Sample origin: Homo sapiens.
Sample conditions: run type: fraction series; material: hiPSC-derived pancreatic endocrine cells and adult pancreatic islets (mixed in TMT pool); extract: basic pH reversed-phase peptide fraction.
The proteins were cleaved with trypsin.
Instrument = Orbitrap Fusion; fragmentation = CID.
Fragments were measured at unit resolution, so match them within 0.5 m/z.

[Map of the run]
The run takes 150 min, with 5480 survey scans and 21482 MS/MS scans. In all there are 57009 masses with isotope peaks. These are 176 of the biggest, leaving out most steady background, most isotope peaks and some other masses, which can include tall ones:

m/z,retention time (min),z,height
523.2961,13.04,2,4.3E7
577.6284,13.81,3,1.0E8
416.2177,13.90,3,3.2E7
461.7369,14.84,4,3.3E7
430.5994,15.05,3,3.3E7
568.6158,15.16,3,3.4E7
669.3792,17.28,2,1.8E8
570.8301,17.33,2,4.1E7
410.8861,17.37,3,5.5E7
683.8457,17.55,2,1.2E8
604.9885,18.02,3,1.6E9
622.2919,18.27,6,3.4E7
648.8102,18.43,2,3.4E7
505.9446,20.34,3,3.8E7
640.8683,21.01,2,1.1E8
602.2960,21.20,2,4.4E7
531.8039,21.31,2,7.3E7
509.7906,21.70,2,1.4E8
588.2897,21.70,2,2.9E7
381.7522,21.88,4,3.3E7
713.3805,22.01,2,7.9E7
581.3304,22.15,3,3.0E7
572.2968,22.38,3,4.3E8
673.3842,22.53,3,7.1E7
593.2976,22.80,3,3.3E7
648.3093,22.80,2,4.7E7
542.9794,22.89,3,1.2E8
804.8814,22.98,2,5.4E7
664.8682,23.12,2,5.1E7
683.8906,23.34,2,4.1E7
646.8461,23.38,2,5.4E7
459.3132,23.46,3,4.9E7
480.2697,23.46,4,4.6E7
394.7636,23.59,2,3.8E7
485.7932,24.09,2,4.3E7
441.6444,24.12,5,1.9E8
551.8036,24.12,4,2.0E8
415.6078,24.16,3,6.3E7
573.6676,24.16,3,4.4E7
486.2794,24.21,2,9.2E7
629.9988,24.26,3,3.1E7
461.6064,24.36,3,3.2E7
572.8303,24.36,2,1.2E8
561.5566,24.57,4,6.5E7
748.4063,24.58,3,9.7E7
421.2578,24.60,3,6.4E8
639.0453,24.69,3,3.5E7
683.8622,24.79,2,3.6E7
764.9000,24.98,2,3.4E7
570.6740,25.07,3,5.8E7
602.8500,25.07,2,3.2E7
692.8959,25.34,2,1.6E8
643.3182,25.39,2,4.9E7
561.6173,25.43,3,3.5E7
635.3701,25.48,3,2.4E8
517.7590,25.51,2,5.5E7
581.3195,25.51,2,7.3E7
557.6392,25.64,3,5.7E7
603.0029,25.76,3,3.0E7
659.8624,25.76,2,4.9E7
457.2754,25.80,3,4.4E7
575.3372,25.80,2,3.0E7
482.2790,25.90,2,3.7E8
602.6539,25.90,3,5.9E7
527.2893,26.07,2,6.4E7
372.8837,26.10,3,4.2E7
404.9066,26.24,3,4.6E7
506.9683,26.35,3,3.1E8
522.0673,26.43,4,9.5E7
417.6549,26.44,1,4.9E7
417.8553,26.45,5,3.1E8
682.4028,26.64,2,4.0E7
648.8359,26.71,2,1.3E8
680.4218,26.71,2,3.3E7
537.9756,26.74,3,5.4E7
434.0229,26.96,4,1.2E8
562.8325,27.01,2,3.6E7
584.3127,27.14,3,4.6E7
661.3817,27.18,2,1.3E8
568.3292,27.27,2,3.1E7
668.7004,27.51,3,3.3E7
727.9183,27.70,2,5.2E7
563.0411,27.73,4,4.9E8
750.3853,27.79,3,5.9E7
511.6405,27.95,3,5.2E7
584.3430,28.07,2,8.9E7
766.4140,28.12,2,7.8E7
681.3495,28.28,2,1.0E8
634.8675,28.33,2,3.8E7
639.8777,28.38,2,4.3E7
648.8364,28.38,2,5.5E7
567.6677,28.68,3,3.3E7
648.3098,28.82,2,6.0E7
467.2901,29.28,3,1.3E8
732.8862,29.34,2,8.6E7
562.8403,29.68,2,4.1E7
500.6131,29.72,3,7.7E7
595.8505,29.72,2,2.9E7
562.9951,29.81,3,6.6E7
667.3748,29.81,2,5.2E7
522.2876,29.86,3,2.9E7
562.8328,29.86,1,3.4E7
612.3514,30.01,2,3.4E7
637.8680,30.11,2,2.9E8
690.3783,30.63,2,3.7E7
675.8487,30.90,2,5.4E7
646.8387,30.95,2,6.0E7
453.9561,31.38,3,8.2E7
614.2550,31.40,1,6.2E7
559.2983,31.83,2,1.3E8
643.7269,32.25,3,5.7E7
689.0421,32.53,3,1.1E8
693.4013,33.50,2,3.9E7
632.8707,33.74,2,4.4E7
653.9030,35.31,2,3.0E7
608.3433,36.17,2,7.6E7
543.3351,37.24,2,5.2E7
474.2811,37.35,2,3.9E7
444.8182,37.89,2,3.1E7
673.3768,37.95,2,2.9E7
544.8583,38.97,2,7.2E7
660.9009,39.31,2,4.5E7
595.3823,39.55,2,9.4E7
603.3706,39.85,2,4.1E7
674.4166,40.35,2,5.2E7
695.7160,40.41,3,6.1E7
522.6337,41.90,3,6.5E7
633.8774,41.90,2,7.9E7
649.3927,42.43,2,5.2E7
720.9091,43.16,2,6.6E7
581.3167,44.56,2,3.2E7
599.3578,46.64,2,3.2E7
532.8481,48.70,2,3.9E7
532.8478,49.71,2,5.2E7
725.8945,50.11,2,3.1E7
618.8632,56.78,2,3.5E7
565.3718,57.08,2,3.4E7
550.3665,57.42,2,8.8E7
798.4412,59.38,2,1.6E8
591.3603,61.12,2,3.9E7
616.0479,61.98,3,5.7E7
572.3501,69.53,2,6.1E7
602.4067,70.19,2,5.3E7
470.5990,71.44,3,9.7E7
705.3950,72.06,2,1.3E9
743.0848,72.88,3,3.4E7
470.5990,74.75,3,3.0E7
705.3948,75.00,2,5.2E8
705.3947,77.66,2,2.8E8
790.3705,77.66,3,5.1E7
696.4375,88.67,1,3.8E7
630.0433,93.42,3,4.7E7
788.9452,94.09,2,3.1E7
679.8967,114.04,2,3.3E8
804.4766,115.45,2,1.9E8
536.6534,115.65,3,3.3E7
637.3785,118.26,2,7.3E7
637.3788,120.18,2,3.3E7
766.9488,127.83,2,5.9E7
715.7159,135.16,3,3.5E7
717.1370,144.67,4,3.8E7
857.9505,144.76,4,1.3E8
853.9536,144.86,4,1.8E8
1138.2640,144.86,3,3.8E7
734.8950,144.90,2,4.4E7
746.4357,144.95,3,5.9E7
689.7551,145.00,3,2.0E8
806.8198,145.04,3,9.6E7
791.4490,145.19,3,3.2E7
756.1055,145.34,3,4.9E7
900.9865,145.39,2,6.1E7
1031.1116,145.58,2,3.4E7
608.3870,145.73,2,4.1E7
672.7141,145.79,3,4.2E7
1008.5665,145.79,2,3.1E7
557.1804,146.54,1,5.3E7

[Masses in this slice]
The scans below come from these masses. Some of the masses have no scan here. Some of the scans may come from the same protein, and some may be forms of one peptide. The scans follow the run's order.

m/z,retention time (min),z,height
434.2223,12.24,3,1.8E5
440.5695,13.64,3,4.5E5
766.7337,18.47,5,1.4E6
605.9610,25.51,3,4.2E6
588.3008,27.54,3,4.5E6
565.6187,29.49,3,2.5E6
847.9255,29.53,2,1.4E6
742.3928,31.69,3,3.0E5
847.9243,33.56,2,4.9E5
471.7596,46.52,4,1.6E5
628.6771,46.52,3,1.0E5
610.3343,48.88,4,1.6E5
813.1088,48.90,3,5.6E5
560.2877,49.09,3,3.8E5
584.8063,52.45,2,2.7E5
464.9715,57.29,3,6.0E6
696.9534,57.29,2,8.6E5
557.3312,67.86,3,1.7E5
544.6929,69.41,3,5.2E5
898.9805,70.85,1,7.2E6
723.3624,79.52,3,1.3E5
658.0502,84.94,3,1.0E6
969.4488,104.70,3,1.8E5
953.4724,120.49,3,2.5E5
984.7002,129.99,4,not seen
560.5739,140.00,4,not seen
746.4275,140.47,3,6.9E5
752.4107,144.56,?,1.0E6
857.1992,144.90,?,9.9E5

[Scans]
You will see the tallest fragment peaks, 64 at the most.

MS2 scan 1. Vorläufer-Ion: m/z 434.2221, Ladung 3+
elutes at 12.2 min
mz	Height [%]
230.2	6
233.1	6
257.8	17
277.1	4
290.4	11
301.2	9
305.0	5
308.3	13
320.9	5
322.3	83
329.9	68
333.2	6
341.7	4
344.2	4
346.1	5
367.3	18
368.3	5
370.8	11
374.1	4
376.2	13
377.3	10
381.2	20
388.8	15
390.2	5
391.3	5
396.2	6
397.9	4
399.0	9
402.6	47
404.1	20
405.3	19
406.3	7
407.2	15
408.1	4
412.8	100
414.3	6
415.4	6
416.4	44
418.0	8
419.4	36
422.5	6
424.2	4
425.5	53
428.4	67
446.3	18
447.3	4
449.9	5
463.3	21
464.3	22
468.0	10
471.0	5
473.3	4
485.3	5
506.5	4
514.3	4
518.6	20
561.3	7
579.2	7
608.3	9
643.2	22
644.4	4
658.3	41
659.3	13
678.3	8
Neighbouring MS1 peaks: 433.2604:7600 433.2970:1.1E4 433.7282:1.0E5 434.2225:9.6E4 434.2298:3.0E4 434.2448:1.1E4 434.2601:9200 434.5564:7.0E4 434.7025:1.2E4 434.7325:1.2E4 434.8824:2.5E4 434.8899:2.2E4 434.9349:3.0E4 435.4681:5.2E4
Peak annotations:
b3++ 322.3
y6++ 329.9
y6+ 658.3
b5-H2O++ 419.4
b3+ 643.2
b1+ 367.3
y4+ 446.3
b2++ 257.8
y6+ M+1 659.3
b4++ 370.8
y8++ 468.0
y5+ 561.3
y3+ 333.2
b1+ M+1 368.3
b3+ M+1 644.4
y4+ M+1 447.3
b2+ 514.3
Matches:
- (+229.16)-HM(+15.99)EPDLSAR (very high, 98%)
Protein: Evolutionarily conserved signaling intermediate in Toll pathway, mitochondrial (ECSIT, Q9BQ95)

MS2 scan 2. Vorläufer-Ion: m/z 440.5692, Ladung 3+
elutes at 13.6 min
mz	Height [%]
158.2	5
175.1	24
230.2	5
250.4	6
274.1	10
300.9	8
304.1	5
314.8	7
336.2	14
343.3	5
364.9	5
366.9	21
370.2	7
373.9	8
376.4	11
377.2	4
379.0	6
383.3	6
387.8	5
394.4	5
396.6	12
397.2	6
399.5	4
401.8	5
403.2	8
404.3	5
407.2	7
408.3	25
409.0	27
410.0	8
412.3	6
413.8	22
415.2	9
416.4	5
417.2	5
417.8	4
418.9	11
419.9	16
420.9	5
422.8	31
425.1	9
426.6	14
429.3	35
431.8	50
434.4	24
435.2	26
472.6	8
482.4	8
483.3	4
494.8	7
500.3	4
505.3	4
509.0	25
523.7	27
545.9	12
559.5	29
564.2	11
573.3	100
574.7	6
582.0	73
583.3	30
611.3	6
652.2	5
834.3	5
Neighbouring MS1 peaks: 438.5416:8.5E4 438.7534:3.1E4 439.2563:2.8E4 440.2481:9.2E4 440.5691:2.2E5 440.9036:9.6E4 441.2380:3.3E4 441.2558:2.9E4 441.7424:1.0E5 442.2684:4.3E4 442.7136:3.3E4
Peak annotations:
b7++ 573.3
y3+ 435.2
b6++ 509.0
y1+ 175.1
y4+ 564.2
b2-NH3+ 482.4
b3-NH3+ 611.3
y3-H2O+ 417.2
y2+ 304.1
b1+ 343.3
Matches:
- (+229.16)-LREQEMER (high, 95%)
Protein: Pleckstrin homology-like domain family B member 2 (PHLDB2, Q86SQ0) (or a close relative)

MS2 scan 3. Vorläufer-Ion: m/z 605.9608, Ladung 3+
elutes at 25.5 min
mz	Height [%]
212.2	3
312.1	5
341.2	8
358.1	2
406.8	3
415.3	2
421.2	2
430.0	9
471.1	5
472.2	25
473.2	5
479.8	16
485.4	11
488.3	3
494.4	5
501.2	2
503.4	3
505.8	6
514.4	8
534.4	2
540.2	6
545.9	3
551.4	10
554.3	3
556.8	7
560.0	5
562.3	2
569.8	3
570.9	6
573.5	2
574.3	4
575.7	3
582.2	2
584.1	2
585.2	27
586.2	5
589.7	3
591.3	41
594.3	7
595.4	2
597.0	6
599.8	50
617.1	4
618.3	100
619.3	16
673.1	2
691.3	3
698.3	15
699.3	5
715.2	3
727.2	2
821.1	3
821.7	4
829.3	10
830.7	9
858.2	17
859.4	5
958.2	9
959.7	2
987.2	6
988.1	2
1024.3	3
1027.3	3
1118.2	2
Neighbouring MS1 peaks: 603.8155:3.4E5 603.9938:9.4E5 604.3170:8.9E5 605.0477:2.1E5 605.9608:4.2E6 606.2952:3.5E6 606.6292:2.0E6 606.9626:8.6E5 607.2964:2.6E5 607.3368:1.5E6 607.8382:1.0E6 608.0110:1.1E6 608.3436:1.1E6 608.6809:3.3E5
Peak annotations:
b4+ 618.3
y9++ 599.8
y4+ 585.2
y3+ 472.2
y6+ 858.2
b4+ M+1 619.3
b7++ 479.8
y5+ 698.3
y8++ 551.4
b6+ 829.3
b7+ 958.2
y6++ 430.0
y7++ 494.4
y2+ 312.1
y3+ M+1 473.2
y4+ M+1 586.2
y6+ M+1 859.4
y5+ M+1 699.3
b5+ 715.2
b3+ 503.4
b6++ 415.3
Matches:
- (+229.16)-ATTDPNEC(+57.02)LIC(+57.02)HR (very high, 99%)
Protein: Sal-like protein 4 (SALL4, Q9UJQ4)

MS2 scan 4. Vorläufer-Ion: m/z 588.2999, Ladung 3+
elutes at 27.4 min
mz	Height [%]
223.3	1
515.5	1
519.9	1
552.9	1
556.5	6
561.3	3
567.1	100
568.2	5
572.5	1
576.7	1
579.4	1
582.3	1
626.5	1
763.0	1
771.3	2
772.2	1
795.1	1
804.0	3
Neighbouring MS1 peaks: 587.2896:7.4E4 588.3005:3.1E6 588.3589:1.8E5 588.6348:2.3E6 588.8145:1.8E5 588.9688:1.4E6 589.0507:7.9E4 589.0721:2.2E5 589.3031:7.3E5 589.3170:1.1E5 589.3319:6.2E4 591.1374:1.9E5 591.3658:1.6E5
Peak annotations:
y4-H2O+ 556.5
Matches:
- (+229.16)-ELM(+15.99)AWNQAENRR (high, 90%)
Protein: Small ribosomal subunit protein mS26 (MRPS26, Q9BYN8)

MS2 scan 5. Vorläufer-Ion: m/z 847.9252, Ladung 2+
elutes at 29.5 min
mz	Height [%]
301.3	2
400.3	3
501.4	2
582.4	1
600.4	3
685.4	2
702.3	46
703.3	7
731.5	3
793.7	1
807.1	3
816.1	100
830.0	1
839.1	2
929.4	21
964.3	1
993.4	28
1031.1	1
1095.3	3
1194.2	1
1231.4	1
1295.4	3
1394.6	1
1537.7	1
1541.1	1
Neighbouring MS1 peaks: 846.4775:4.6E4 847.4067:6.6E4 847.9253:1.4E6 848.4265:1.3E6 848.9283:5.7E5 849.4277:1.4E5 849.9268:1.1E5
Peak annotations:
y6+ 702.3
b7+ 993.4
b4+ 600.4
b5+ 731.5
y9+ 1095.3
y11+ 1295.4
b2+ 400.3
b3+ 501.4
Matches:
- (+229.16)-AVTVMM(+15.99)DPNSTQR (very high, 98%)
Protein: Exportin-5 (XPO5, Q9HAV4)

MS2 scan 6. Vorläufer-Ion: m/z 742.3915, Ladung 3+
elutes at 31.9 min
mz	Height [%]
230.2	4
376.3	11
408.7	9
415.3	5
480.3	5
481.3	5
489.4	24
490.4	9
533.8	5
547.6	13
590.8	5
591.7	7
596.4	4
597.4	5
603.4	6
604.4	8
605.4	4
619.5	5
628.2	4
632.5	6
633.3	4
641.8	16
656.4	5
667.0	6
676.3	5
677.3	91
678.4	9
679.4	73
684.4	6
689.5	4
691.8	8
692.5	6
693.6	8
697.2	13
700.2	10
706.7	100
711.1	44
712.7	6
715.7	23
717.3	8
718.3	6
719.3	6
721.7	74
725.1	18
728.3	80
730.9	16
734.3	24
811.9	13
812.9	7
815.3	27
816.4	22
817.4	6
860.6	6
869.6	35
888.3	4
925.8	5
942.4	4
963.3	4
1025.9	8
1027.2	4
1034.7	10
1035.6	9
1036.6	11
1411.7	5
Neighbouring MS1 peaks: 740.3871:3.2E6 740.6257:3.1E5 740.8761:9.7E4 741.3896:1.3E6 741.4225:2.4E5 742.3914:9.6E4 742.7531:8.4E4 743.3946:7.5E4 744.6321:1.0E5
Peak annotations:
y16++ or b15++ 734.3
b5++ or y6++ 408.7
b19++ 1025.9
y18++ 860.6
Matches:
- (+229.16)-LYRPGGGPGGPGGGGQRHYR (low, 40%)
- none of these (low, 60%)
Protein: Echinoderm microtubule-associated protein-like 3 (EML3, Q32P44), if the peptide is right

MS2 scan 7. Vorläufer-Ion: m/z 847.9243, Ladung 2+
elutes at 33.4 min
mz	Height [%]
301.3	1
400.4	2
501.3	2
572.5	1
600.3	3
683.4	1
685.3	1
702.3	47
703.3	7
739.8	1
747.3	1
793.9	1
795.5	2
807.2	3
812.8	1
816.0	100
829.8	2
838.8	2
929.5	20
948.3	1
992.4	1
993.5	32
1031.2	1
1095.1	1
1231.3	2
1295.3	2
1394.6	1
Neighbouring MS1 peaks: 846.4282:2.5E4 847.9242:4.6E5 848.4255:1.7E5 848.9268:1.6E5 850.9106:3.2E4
Same precursor as scan 5, but 4 min later. A modification may sit on another residue here, which would move the fragments between the two sites. The peaks in common include scan 5's b2+, b4+, b7+ and y6+.
Peak annotations:
y6+ 702.3
b7+ 993.5
y6+ M+1 703.3
b4+ 600.3
b2+ 400.4
Matches:
- (+229.16)-AVTVM(+15.99)MDPNSTQR (very high, 98%)
Protein: Exportin-5 (XPO5, Q9HAV4)

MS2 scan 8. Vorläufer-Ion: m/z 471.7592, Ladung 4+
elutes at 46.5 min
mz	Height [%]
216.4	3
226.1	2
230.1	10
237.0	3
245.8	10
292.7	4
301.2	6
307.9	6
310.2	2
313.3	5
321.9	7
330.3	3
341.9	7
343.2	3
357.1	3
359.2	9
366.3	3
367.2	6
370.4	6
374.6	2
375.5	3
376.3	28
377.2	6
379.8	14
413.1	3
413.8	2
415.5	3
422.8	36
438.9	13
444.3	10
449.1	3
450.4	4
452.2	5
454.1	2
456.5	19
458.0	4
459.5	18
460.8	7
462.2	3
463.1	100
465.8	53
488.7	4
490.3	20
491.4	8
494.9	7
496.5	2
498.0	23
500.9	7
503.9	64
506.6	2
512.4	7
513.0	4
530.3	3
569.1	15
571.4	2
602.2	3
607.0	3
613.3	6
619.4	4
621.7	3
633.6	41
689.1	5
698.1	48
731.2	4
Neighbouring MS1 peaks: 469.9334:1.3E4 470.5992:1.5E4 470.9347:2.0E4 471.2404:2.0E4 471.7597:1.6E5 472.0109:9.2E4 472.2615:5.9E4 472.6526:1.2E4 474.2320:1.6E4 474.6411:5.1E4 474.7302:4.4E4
Peak annotations:
b9+++ 465.8
b9++ 698.1
b8++ 633.6
b8+++ 422.8
y1+ 376.3
y2+ 490.3
b7++ 569.1
b7+++ 379.8
b5++ 438.9
y2++ 245.8
y1-NH3+ 359.2
y2+ M+1 491.4
y1+ M+1 377.2
b1+ 367.2
y3+ 619.4
Matches:
- (+229.16)-HQFPHFLEENK(+229.16) (very high, 99%)
Protein: Sal-like protein 4 (SALL4, Q9UJQ4)

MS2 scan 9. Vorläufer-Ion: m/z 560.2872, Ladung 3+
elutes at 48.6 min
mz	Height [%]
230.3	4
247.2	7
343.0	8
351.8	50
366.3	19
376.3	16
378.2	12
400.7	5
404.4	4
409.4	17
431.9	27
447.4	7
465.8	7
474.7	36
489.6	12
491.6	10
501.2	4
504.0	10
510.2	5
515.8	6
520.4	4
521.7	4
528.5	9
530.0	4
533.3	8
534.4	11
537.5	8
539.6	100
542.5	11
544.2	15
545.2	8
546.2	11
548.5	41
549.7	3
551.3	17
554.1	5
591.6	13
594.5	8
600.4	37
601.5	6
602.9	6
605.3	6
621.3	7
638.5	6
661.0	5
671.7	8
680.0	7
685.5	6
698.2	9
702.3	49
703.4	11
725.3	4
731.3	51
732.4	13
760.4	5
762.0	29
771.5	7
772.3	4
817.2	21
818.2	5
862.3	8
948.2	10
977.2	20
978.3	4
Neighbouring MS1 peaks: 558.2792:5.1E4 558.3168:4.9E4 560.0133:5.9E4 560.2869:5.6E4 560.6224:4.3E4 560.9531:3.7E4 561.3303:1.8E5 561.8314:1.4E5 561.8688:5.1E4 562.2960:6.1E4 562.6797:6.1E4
Against scan 7, this peptide measures about 15.99 Da lighter. Recurring here: scan 7's b4+ and y6+. Shifted by that mass: that scan's b7+ to 977.2.
Peak annotations:
b5+ 731.3
y6++ 351.8
y6+ 702.3
b4+ 600.4
y8++ 474.7
b6++ 431.9
y7+ 817.2
b7+ 977.2
b5++ 366.3
y7++ 409.4
b5+ M+1 732.4
b7++ 489.6
y6+ M+1 703.4
y8+ 948.2
b6+ 862.3
b4+ M+1 601.5
b10++ 638.5
y5+ 605.3
y7+ M+1 818.2
b3+ 501.2
b7+ M+1 978.3
Matches:
- (+229.16)-AVTVMMDPNSTQR (very high, 99%)
Protein: Exportin-5 (XPO5, Q9HAV4)

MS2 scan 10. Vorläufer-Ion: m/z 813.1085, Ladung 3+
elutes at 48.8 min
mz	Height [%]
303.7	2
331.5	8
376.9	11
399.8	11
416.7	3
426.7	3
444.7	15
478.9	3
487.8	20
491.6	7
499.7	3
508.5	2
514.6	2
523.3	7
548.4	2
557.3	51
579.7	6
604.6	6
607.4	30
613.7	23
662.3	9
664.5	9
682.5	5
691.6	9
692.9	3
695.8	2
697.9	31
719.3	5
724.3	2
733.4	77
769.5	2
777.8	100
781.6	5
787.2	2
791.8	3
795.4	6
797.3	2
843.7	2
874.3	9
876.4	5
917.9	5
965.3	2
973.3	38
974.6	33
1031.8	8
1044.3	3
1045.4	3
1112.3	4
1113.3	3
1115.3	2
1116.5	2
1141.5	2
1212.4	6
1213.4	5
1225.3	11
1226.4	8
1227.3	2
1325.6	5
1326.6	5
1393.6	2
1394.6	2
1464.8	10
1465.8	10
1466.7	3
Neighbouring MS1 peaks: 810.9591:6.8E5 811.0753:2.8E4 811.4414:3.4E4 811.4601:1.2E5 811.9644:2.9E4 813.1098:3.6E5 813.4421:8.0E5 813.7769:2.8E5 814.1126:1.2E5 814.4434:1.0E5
Peak annotations:
y7+ 973.3
b9++ 613.7
b12+ 1464.8
b12+ M+1 1465.8
y4+ 691.6
b15++ 874.3
b4-H2O+ 664.5
b10++ 662.3
b18++ or y18-H2O++ 1031.8
y6+ 876.4
b13++ 781.6
b16++ 917.9
b4+ 682.5
b11+ 1393.6
b11+ M+1 1394.6
a5+ 769.5
Matches:
- (+229.16)-QRPADAEDLPAAPGQSIDK(+229.16) (very high, 99%)
Protein: eEF1A lysine and N-terminal methyltransferase (METTL13, Q8N6R0)

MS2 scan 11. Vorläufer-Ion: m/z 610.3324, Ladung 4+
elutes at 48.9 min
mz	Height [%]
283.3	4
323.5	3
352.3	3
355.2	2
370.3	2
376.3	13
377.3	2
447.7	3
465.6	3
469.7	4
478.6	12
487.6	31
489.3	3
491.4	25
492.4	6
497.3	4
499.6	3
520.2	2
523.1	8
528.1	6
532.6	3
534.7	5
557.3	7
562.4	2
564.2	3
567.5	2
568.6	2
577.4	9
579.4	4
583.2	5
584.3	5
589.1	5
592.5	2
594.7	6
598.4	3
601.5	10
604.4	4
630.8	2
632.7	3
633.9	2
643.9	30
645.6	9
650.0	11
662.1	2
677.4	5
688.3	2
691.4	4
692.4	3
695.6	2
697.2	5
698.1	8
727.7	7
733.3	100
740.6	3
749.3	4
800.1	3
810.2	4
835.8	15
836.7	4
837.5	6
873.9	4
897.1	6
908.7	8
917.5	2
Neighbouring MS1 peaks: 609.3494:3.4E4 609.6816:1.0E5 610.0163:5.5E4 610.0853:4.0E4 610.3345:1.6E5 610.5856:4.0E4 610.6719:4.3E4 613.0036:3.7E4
Peak annotations:
b12++ 733.3
y7++ 487.6
y2+ 491.4
y1+ 376.3
b16-H2O++ 908.7
y2+ M+1 492.4
y4+ 691.4
y1+ M+1 377.3
Matches:
- (+229.16)-QRPADAEDLPAAPGQSIDK(+229.16) picked at isotope +1 (very high, 98%)
Protein: eEF1A lysine and N-terminal methyltransferase (METTL13, Q8N6R0)

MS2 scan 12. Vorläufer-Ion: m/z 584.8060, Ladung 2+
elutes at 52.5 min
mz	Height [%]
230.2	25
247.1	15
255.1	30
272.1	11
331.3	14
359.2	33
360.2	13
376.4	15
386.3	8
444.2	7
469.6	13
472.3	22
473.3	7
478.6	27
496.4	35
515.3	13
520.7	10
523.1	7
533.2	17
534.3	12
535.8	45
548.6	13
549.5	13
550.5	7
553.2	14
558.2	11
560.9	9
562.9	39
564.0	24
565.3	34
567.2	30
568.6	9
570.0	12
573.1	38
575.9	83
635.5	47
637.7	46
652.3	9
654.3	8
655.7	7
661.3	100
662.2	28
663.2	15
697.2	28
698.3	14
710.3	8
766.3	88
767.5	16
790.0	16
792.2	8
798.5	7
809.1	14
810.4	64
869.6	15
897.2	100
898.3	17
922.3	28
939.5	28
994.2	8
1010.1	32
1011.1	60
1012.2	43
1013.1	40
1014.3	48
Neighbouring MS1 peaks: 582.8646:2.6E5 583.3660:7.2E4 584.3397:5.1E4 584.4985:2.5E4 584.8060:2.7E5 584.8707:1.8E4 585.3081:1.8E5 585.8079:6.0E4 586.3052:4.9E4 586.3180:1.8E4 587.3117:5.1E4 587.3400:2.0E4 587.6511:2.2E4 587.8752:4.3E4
Peak annotations:
b4+ 766.3
p-H2O++ 575.9
y6+ 810.4
b3+ 635.5
b1+ 359.2
y5+ 697.2
b2+ 472.3
a1+ 331.3
y5+ M+1 698.3
y2+ 272.1
b6+ 994.2
y6-H2O+ 792.2
b2+ M+1 473.3
a2+ 444.2
Matches:
- (+229.16)-ELYMMPR (very high, 99%)
Protein: Surfeit locus protein 1 (SURF1, Q15526)

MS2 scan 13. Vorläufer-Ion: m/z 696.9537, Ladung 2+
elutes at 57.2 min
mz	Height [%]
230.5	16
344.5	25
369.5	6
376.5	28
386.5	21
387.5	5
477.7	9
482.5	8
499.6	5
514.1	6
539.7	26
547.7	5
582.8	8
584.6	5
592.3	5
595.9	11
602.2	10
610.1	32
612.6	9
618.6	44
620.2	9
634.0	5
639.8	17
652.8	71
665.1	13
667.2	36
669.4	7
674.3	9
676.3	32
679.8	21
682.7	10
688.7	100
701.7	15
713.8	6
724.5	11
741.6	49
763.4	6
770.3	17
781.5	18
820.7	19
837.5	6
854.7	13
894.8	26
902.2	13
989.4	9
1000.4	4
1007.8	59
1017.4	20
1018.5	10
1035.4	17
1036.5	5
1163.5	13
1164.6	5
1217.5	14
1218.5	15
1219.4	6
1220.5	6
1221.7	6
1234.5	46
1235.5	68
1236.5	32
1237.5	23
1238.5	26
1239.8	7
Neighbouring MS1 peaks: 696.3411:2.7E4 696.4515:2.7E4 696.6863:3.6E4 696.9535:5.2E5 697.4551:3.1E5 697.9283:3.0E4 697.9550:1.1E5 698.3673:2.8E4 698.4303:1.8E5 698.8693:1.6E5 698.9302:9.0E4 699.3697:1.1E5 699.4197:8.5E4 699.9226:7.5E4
Peak annotations:
y6+ 1007.8
b4+ 741.6
y1+ 376.5
y5+ 894.8
b1+ 386.5
b5+ 854.7
b3+ 612.6
b2-NH3+ 482.5
a4+ 713.8
b2+ 499.6
a3+ 584.6
b1+ M+1 387.5
Matches:
- (+229.16)-RLIELYK(+229.16) (very high, 99%)
Protein: Transaldolase (TALDO1, P37837)

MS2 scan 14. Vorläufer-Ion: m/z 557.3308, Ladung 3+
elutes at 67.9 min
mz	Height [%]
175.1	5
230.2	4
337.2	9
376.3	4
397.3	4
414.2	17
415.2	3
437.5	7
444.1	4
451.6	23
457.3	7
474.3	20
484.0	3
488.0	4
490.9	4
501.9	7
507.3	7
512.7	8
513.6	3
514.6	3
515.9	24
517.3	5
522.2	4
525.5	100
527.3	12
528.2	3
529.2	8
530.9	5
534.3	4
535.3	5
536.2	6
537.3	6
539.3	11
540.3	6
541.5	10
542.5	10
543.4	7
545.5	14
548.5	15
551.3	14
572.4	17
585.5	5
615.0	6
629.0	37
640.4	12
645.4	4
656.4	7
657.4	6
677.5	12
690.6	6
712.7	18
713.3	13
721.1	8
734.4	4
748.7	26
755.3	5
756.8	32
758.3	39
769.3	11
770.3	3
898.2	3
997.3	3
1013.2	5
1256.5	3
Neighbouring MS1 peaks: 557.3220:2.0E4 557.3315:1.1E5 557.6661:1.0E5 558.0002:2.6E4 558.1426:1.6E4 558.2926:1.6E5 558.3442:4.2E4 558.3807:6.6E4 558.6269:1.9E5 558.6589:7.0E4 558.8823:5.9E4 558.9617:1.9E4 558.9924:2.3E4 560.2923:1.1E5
Peak annotations:
b9++ 629.0
b12++ 748.7
b7++ 515.9
b6++ 451.6
b11++ 712.7
y4+ 414.2
b8++ 572.4
p-H2O+++ 551.3
y6+ 640.4
y5+ 527.3
y12++ or b10++ 677.5
y7+ 769.3
b4++ 337.2
b4-NH3+ 656.4
b3+ 517.3
y1+ 175.1
y4-NH3+ 397.3
y7+ M+1 770.3
y4+ M+1 415.2
y5+ M+1 528.2
Matches:
- (+229.16)-SSIRVEEIIPAAR (very high, 99%)
Protein: Ubiquitin carboxyl-terminal hydrolase 24 (USP24, Q9UPU5)

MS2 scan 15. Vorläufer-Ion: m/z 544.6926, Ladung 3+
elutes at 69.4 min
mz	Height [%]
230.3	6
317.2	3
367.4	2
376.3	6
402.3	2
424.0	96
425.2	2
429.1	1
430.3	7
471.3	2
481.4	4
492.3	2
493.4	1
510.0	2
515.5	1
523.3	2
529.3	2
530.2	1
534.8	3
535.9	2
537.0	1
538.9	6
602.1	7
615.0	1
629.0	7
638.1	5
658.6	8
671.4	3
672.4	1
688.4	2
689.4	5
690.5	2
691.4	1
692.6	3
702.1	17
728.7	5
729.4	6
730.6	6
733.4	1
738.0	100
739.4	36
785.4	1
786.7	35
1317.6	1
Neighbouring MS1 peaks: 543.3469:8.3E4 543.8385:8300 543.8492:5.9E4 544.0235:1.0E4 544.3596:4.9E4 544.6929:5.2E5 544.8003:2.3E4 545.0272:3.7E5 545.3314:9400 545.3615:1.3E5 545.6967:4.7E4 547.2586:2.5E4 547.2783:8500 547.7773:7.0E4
Peak annotations:
y3++ 424.0
y7++ 658.6
y6++ 602.1
b2+ 430.3
b7++ 629.0
p-H2O+++ 538.9
y1+ 376.3
y4++ 481.4
b4+ 671.4
b1+ 317.2
b4+ M+1 672.4
Matches:
- (+229.16)-SIIQDLK(+229.16)K(+229.16) (very high, 99%)
Protein: Ubiquitin carboxyl-terminal hydrolase 24 (USP24, Q9UPU5)

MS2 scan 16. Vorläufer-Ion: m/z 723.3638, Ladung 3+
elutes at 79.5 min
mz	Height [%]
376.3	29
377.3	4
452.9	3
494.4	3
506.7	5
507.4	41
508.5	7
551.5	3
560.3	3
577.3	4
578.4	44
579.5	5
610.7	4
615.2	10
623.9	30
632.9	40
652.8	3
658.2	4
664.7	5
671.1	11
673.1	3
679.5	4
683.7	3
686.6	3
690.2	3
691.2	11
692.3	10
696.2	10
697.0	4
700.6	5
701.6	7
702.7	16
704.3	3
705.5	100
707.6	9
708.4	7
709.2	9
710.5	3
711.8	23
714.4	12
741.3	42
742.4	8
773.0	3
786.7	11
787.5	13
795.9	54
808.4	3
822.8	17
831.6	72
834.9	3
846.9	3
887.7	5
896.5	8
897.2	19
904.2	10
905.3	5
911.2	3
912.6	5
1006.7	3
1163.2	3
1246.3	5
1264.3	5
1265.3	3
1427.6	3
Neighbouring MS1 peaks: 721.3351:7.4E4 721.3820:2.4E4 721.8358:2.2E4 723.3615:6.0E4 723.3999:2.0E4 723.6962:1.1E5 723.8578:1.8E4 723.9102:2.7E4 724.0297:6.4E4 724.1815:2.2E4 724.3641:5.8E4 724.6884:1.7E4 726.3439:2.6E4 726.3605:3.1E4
Peak annotations:
b10-H2O++ 705.5
b12++ 831.6
b11++ 795.9
y3+ 578.4
y4+ 741.3
y2+ 507.4
b9++ 632.9
b9-H2O++ 623.9
y1+ 376.3
b13++ 897.2
b12-H2O++ or b12-NH3++ 822.8
b10++ 714.4
b4+ 691.2
y5+ or y13-H2O++ 904.2
y4+ M+1 742.4
y2+ M+1 508.5
y3+ M+1 579.5
y1+ M+1 377.3
b3+ 577.3
y5++ 452.9
b10+ 1427.6
Matches:
- (+229.16)-LAYNENDNTYYAMK(+229.16) (very high, 99%)
Protein: Calcium/calmodulin-dependent protein kinase kinase 2 (CAMKK2, Q96RR4)

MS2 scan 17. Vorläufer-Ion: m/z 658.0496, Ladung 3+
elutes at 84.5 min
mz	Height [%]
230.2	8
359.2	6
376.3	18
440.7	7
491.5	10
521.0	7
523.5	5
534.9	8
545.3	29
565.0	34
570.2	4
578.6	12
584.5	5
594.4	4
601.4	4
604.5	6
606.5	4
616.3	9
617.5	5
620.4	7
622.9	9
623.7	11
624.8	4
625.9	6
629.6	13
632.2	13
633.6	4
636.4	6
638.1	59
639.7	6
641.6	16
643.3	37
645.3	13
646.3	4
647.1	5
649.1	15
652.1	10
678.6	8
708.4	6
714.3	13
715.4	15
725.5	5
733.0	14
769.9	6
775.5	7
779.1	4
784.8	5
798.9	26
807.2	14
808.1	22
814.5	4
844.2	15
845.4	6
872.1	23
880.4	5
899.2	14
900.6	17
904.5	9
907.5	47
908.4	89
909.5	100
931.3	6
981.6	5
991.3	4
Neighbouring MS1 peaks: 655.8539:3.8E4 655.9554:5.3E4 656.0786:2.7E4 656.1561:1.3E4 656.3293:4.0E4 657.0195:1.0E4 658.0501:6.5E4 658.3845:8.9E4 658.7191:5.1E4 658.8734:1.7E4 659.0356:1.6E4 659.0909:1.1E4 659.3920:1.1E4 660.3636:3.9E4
Peak annotations:
y5++ 565.0
b3+ 545.3
y1+ 376.3
b5+ 715.4
b6+ 844.2
y8++ 714.3
y6++ 629.6
y4++ 491.5
p-H2O+++ 652.1
b4+ 616.3
b1+ 359.2
b6+ M+1 845.4
y4+ 981.6
y9++ 779.1
Matches:
- (+229.16)-EGEAVEFTFK(+229.16)K(+229.16) (very high, 99%)
Protein: Protein lin-28 homolog A (LIN28A, Q9H9Z2)

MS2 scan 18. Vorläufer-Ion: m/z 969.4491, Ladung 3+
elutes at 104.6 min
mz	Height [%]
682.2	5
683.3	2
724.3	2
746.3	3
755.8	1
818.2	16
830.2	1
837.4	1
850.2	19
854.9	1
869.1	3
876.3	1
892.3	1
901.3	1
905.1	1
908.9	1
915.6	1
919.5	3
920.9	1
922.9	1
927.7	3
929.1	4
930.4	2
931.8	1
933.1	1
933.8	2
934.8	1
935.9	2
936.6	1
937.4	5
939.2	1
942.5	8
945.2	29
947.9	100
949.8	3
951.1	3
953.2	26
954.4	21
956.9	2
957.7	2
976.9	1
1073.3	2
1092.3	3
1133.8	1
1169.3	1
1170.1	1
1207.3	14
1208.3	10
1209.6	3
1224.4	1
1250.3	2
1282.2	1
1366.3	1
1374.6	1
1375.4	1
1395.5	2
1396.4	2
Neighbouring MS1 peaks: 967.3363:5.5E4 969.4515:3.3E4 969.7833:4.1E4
Peak annotations:
y8+ 953.2
y14++ 850.2
b8+ 1207.3
b8+ M+1 1208.3
b6+ 929.1
b12++ 869.1
b13++ 919.5
b7+ 1092.3
Matches:
- (+229.16)-LAQC(+57.02)QVYDM(+15.99)RPETDPQSMFGMR picked at isotope +1 (moderate, 70%)
- none of these (very low, 30%)
Protein: Nuclear pore complex protein Nup205 (NUP205, Q92621), if the peptide is right

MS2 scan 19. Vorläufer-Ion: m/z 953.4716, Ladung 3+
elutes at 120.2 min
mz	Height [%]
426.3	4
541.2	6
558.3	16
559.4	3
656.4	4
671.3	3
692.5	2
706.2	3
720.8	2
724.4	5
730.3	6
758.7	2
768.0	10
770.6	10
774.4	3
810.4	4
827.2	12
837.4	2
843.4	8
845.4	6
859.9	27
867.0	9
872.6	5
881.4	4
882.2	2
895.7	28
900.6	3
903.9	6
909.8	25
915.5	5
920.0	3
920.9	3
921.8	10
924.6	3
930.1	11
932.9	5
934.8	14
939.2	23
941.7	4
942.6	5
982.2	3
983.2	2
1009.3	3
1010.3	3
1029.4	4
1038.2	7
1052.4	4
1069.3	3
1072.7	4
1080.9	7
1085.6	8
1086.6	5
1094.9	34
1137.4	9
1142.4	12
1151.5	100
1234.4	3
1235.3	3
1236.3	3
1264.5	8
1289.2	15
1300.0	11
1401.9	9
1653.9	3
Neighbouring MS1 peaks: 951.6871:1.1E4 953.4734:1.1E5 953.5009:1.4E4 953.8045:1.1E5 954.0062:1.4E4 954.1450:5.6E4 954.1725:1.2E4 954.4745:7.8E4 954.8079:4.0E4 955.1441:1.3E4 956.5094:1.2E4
Peak annotations:
b17++ 1151.5
b16++ 1094.9
b12++ 895.7
b13++ 939.2
y5+ 558.3
b11++ 827.2
b20++ 1300.0
b13-H2O++ 930.1
b17+++ 768.0
b10++ 770.6
b20+++ 867.0
b16-H2O++ 1085.6
b19+++ 843.4
b15++ 1038.2
y5-NH3+ 541.2
y6+ 671.3
y5+ M+1 559.4
Matches:
- (+229.16)-PTYFREEEEEIHSPTLLPEAQN (very high, 99%)
Protein: Protein lin-28 homolog A (LIN28A, Q9H9Z2)

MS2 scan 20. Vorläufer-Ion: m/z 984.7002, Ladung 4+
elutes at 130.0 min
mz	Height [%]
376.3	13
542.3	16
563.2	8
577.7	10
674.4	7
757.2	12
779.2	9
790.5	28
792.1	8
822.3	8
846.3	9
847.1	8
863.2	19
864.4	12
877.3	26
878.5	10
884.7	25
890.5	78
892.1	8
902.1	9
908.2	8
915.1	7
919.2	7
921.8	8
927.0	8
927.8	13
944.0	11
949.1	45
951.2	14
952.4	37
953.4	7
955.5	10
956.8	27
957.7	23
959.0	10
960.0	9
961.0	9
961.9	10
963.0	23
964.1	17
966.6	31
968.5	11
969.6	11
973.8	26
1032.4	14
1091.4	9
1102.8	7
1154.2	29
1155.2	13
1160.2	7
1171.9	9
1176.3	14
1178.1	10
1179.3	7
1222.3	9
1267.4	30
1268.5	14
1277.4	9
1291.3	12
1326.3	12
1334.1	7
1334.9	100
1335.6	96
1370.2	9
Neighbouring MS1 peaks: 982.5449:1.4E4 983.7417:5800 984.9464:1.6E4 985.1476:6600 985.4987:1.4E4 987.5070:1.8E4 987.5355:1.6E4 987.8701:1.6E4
Peak annotations:
y25++ 1334.9
y25+++ 890.5
b7+ 949.1
b10+ 1267.4
y22++ 1176.3
y24++ 1291.3
y17++ 902.1
y26++ 1370.2
b22++ 1277.4
y5+ 563.2
y21++ 1102.8
b4+ 674.4
b23++ 1334.1
Matches:
- (+229.16)-M(+15.99)LLASTSSC(+57.02)ASDDFDQASYVGTNPSHSLLAGESDR picked at isotope +1 (very low, 15%)
- (+229.16)-M(+15.99)LLASTSSC(+57.02)ASDDFDQASYVGTN(+0.98)PSHSLLAGESDR (very low, 10%)
- (+229.16)-M(+15.99)LLASTSSC(+57.02)ASDDFDQ(+0.98)ASYVGTNPSHSLLAGESDR (very low, 5%)
- none of these (moderate, 70%)
Protein: Pleckstrin homology-like domain family B member 2 (PHLDB2, Q86SQ0), if the peptide is right

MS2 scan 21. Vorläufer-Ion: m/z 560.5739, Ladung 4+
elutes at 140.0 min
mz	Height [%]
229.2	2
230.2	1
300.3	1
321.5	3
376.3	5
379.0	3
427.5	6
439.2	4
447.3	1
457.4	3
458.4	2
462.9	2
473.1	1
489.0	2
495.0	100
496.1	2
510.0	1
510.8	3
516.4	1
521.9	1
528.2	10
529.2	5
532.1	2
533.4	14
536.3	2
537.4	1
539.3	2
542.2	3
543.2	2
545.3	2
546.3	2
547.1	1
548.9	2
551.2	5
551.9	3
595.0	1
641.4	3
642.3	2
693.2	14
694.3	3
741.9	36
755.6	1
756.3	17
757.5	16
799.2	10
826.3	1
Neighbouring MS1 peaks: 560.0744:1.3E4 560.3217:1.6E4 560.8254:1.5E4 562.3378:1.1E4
Peak annotations:
y11+++ 495.0
y11++ 741.9
b6+ 756.3
y12+++ 533.4
y10++ 693.2
b4+ 528.2
y12++ 799.2
y1+ 376.3
b4+ M+1 529.2
b3-H2O+ 439.2
b5+ 641.4
b3+ 457.4
b5+ M+1 642.3
Matches:
- (+229.16)-AGVALDPPVDVFVHQSK(+229.16) picked at isotope +2 (very high, 98%)
Protein: Protein lin-28 homolog A (LIN28A, Q9H9Z2)

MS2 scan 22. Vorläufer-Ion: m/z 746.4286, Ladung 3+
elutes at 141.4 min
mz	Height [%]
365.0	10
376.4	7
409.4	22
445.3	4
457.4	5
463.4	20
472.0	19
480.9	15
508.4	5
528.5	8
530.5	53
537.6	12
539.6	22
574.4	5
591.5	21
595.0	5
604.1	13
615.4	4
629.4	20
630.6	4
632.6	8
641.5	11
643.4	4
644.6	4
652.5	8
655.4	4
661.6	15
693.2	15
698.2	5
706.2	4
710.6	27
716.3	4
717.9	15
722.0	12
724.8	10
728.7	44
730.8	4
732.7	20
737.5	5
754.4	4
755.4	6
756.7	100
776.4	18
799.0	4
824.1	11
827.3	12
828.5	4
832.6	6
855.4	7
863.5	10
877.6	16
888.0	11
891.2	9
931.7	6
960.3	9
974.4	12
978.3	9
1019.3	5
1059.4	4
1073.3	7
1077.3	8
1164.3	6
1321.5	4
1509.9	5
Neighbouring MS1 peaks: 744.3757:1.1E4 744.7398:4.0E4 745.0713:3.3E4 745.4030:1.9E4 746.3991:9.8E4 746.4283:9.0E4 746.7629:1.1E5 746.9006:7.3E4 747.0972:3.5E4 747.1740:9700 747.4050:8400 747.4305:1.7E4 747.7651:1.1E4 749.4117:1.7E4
Peak annotations:
b6+ 756.7
y4+ 728.7
y4-H2O+ 710.6
y3+ 591.5
y2+ 463.4
y11-H2O++ 732.7
y10++ 693.2
y5+ 827.3
y7++ 537.6
b15++ 888.0
b14++ 824.1
b5+ 641.5
y4++ 365.0
y16-H2O++ 960.3
y14++ 891.2
b11++ 632.6
b4+ 528.5
y1+ 376.4
b3+ 457.4
b13+ 1509.9
y8++ 595.0
y5+ M+1 828.5
b12++ 706.2
y9++ 644.6
y2-H2O+ 445.3
y12++ 799.0
Matches:
- (+229.16)-AGVALDPPVDVFVHQSK(+229.16) (very high, 99%)
Protein: Protein lin-28 homolog A (LIN28A, Q9H9Z2)

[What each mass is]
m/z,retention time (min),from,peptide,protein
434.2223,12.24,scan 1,(+229.16)-HM(+15.99)EPDLSAR,ECSIT
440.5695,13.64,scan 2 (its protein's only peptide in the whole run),(+229.16)-LREQEMER,PHLDB2 (or a close relative) (rests on one peptide)
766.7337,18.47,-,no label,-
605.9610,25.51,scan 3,(+229.16)-ATTDPNEC(+57.02)LIC(+57.02)HR,SALL4
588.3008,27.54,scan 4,(+229.16)-ELM(+15.99)AWNQAENRR,MRPS26
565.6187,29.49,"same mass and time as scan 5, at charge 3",(+229.16)-AVTVMM(+15.99)DPNSTQR,XPO5
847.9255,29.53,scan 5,(+229.16)-AVTVMM(+15.99)DPNSTQR,XPO5
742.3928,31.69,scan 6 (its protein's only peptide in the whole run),(+229.16)-LYRPGGGPGGPGGGGQRHYR (only a guess),"EML3, if the peptide is right (rests on one peptide)"
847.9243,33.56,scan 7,(+229.16)-AVTVM(+15.99)MDPNSTQR,XPO5
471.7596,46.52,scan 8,(+229.16)-HQFPHFLEENK(+229.16),SALL4
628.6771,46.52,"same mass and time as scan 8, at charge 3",(+229.16)-HQFPHFLEENK(+229.16),SALL4
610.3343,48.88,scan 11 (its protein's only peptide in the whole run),(+229.16)-QRPADAEDLPAAPGQSIDK(+229.16) picked at isotope +1,METTL13 (rests on one peptide)
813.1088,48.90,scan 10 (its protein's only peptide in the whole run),(+229.16)-QRPADAEDLPAAPGQSIDK(+229.16),METTL13 (rests on one peptide)
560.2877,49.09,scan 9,(+229.16)-AVTVMMDPNSTQR,XPO5
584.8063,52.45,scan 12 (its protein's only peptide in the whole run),(+229.16)-ELYMMPR,SURF1 (rests on one peptide)
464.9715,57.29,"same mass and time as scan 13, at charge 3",(+229.16)-RLIELYK(+229.16),TALDO1
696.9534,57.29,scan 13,(+229.16)-RLIELYK(+229.16),TALDO1
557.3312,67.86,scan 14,(+229.16)-SSIRVEEIIPAAR,USP24
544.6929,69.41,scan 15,(+229.16)-SIIQDLK(+229.16)K(+229.16),USP24
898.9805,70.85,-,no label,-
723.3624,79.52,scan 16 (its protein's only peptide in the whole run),(+229.16)-LAYNENDNTYYAMK(+229.16),CAMKK2 (rests on one peptide)
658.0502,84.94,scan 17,(+229.16)-EGEAVEFTFK(+229.16)K(+229.16),LIN28A
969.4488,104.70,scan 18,(+229.16)-LAQC(+57.02)QVYDM(+15.99)RPETDPQSMFGMR picked at isotope +1 (uncertain),"NUP205, if the peptide is right"
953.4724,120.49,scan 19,(+229.16)-PTYFREEEEEIHSPTLLPEAQN,LIN28A
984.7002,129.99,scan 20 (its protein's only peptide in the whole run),(+229.16)-M(+15.99)LLASTSSC(+57.02)ASDDFDQASYVGTNPSHSLLAGESDR picked at isotope +1 (only a guess),"PHLDB2, if the peptide is right (rests on one peptide)"
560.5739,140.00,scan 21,(+229.16)-AGVALDPPVDVFVHQSK(+229.16) picked at isotope +2,LIN28A
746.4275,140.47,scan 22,(+229.16)-AGVALDPPVDVFVHQSK(+229.16),LIN28A
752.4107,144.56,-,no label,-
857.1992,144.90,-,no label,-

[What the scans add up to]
- Scans 3 and 8: 2 peptides of Sal-like protein 4 (SALL4, Q9UJQ4). These scans cover residues 561-573 and 1039-1049 of its 1053 residues.
- Scans 14 and 15: 2 peptides of Ubiquitin carboxyl-terminal hydrolase 24 (USP24, Q9UPU5). These scans cover residues 657-664 and 1304-1316 of its 2620 residues.
- Scans 17, 19, 21 and 22: 3 peptides of Protein lin-28 homolog A (LIN28A, Q9H9Z2). These scans cover residues 62-78, 89-99 and 188-209 of its 209 residues.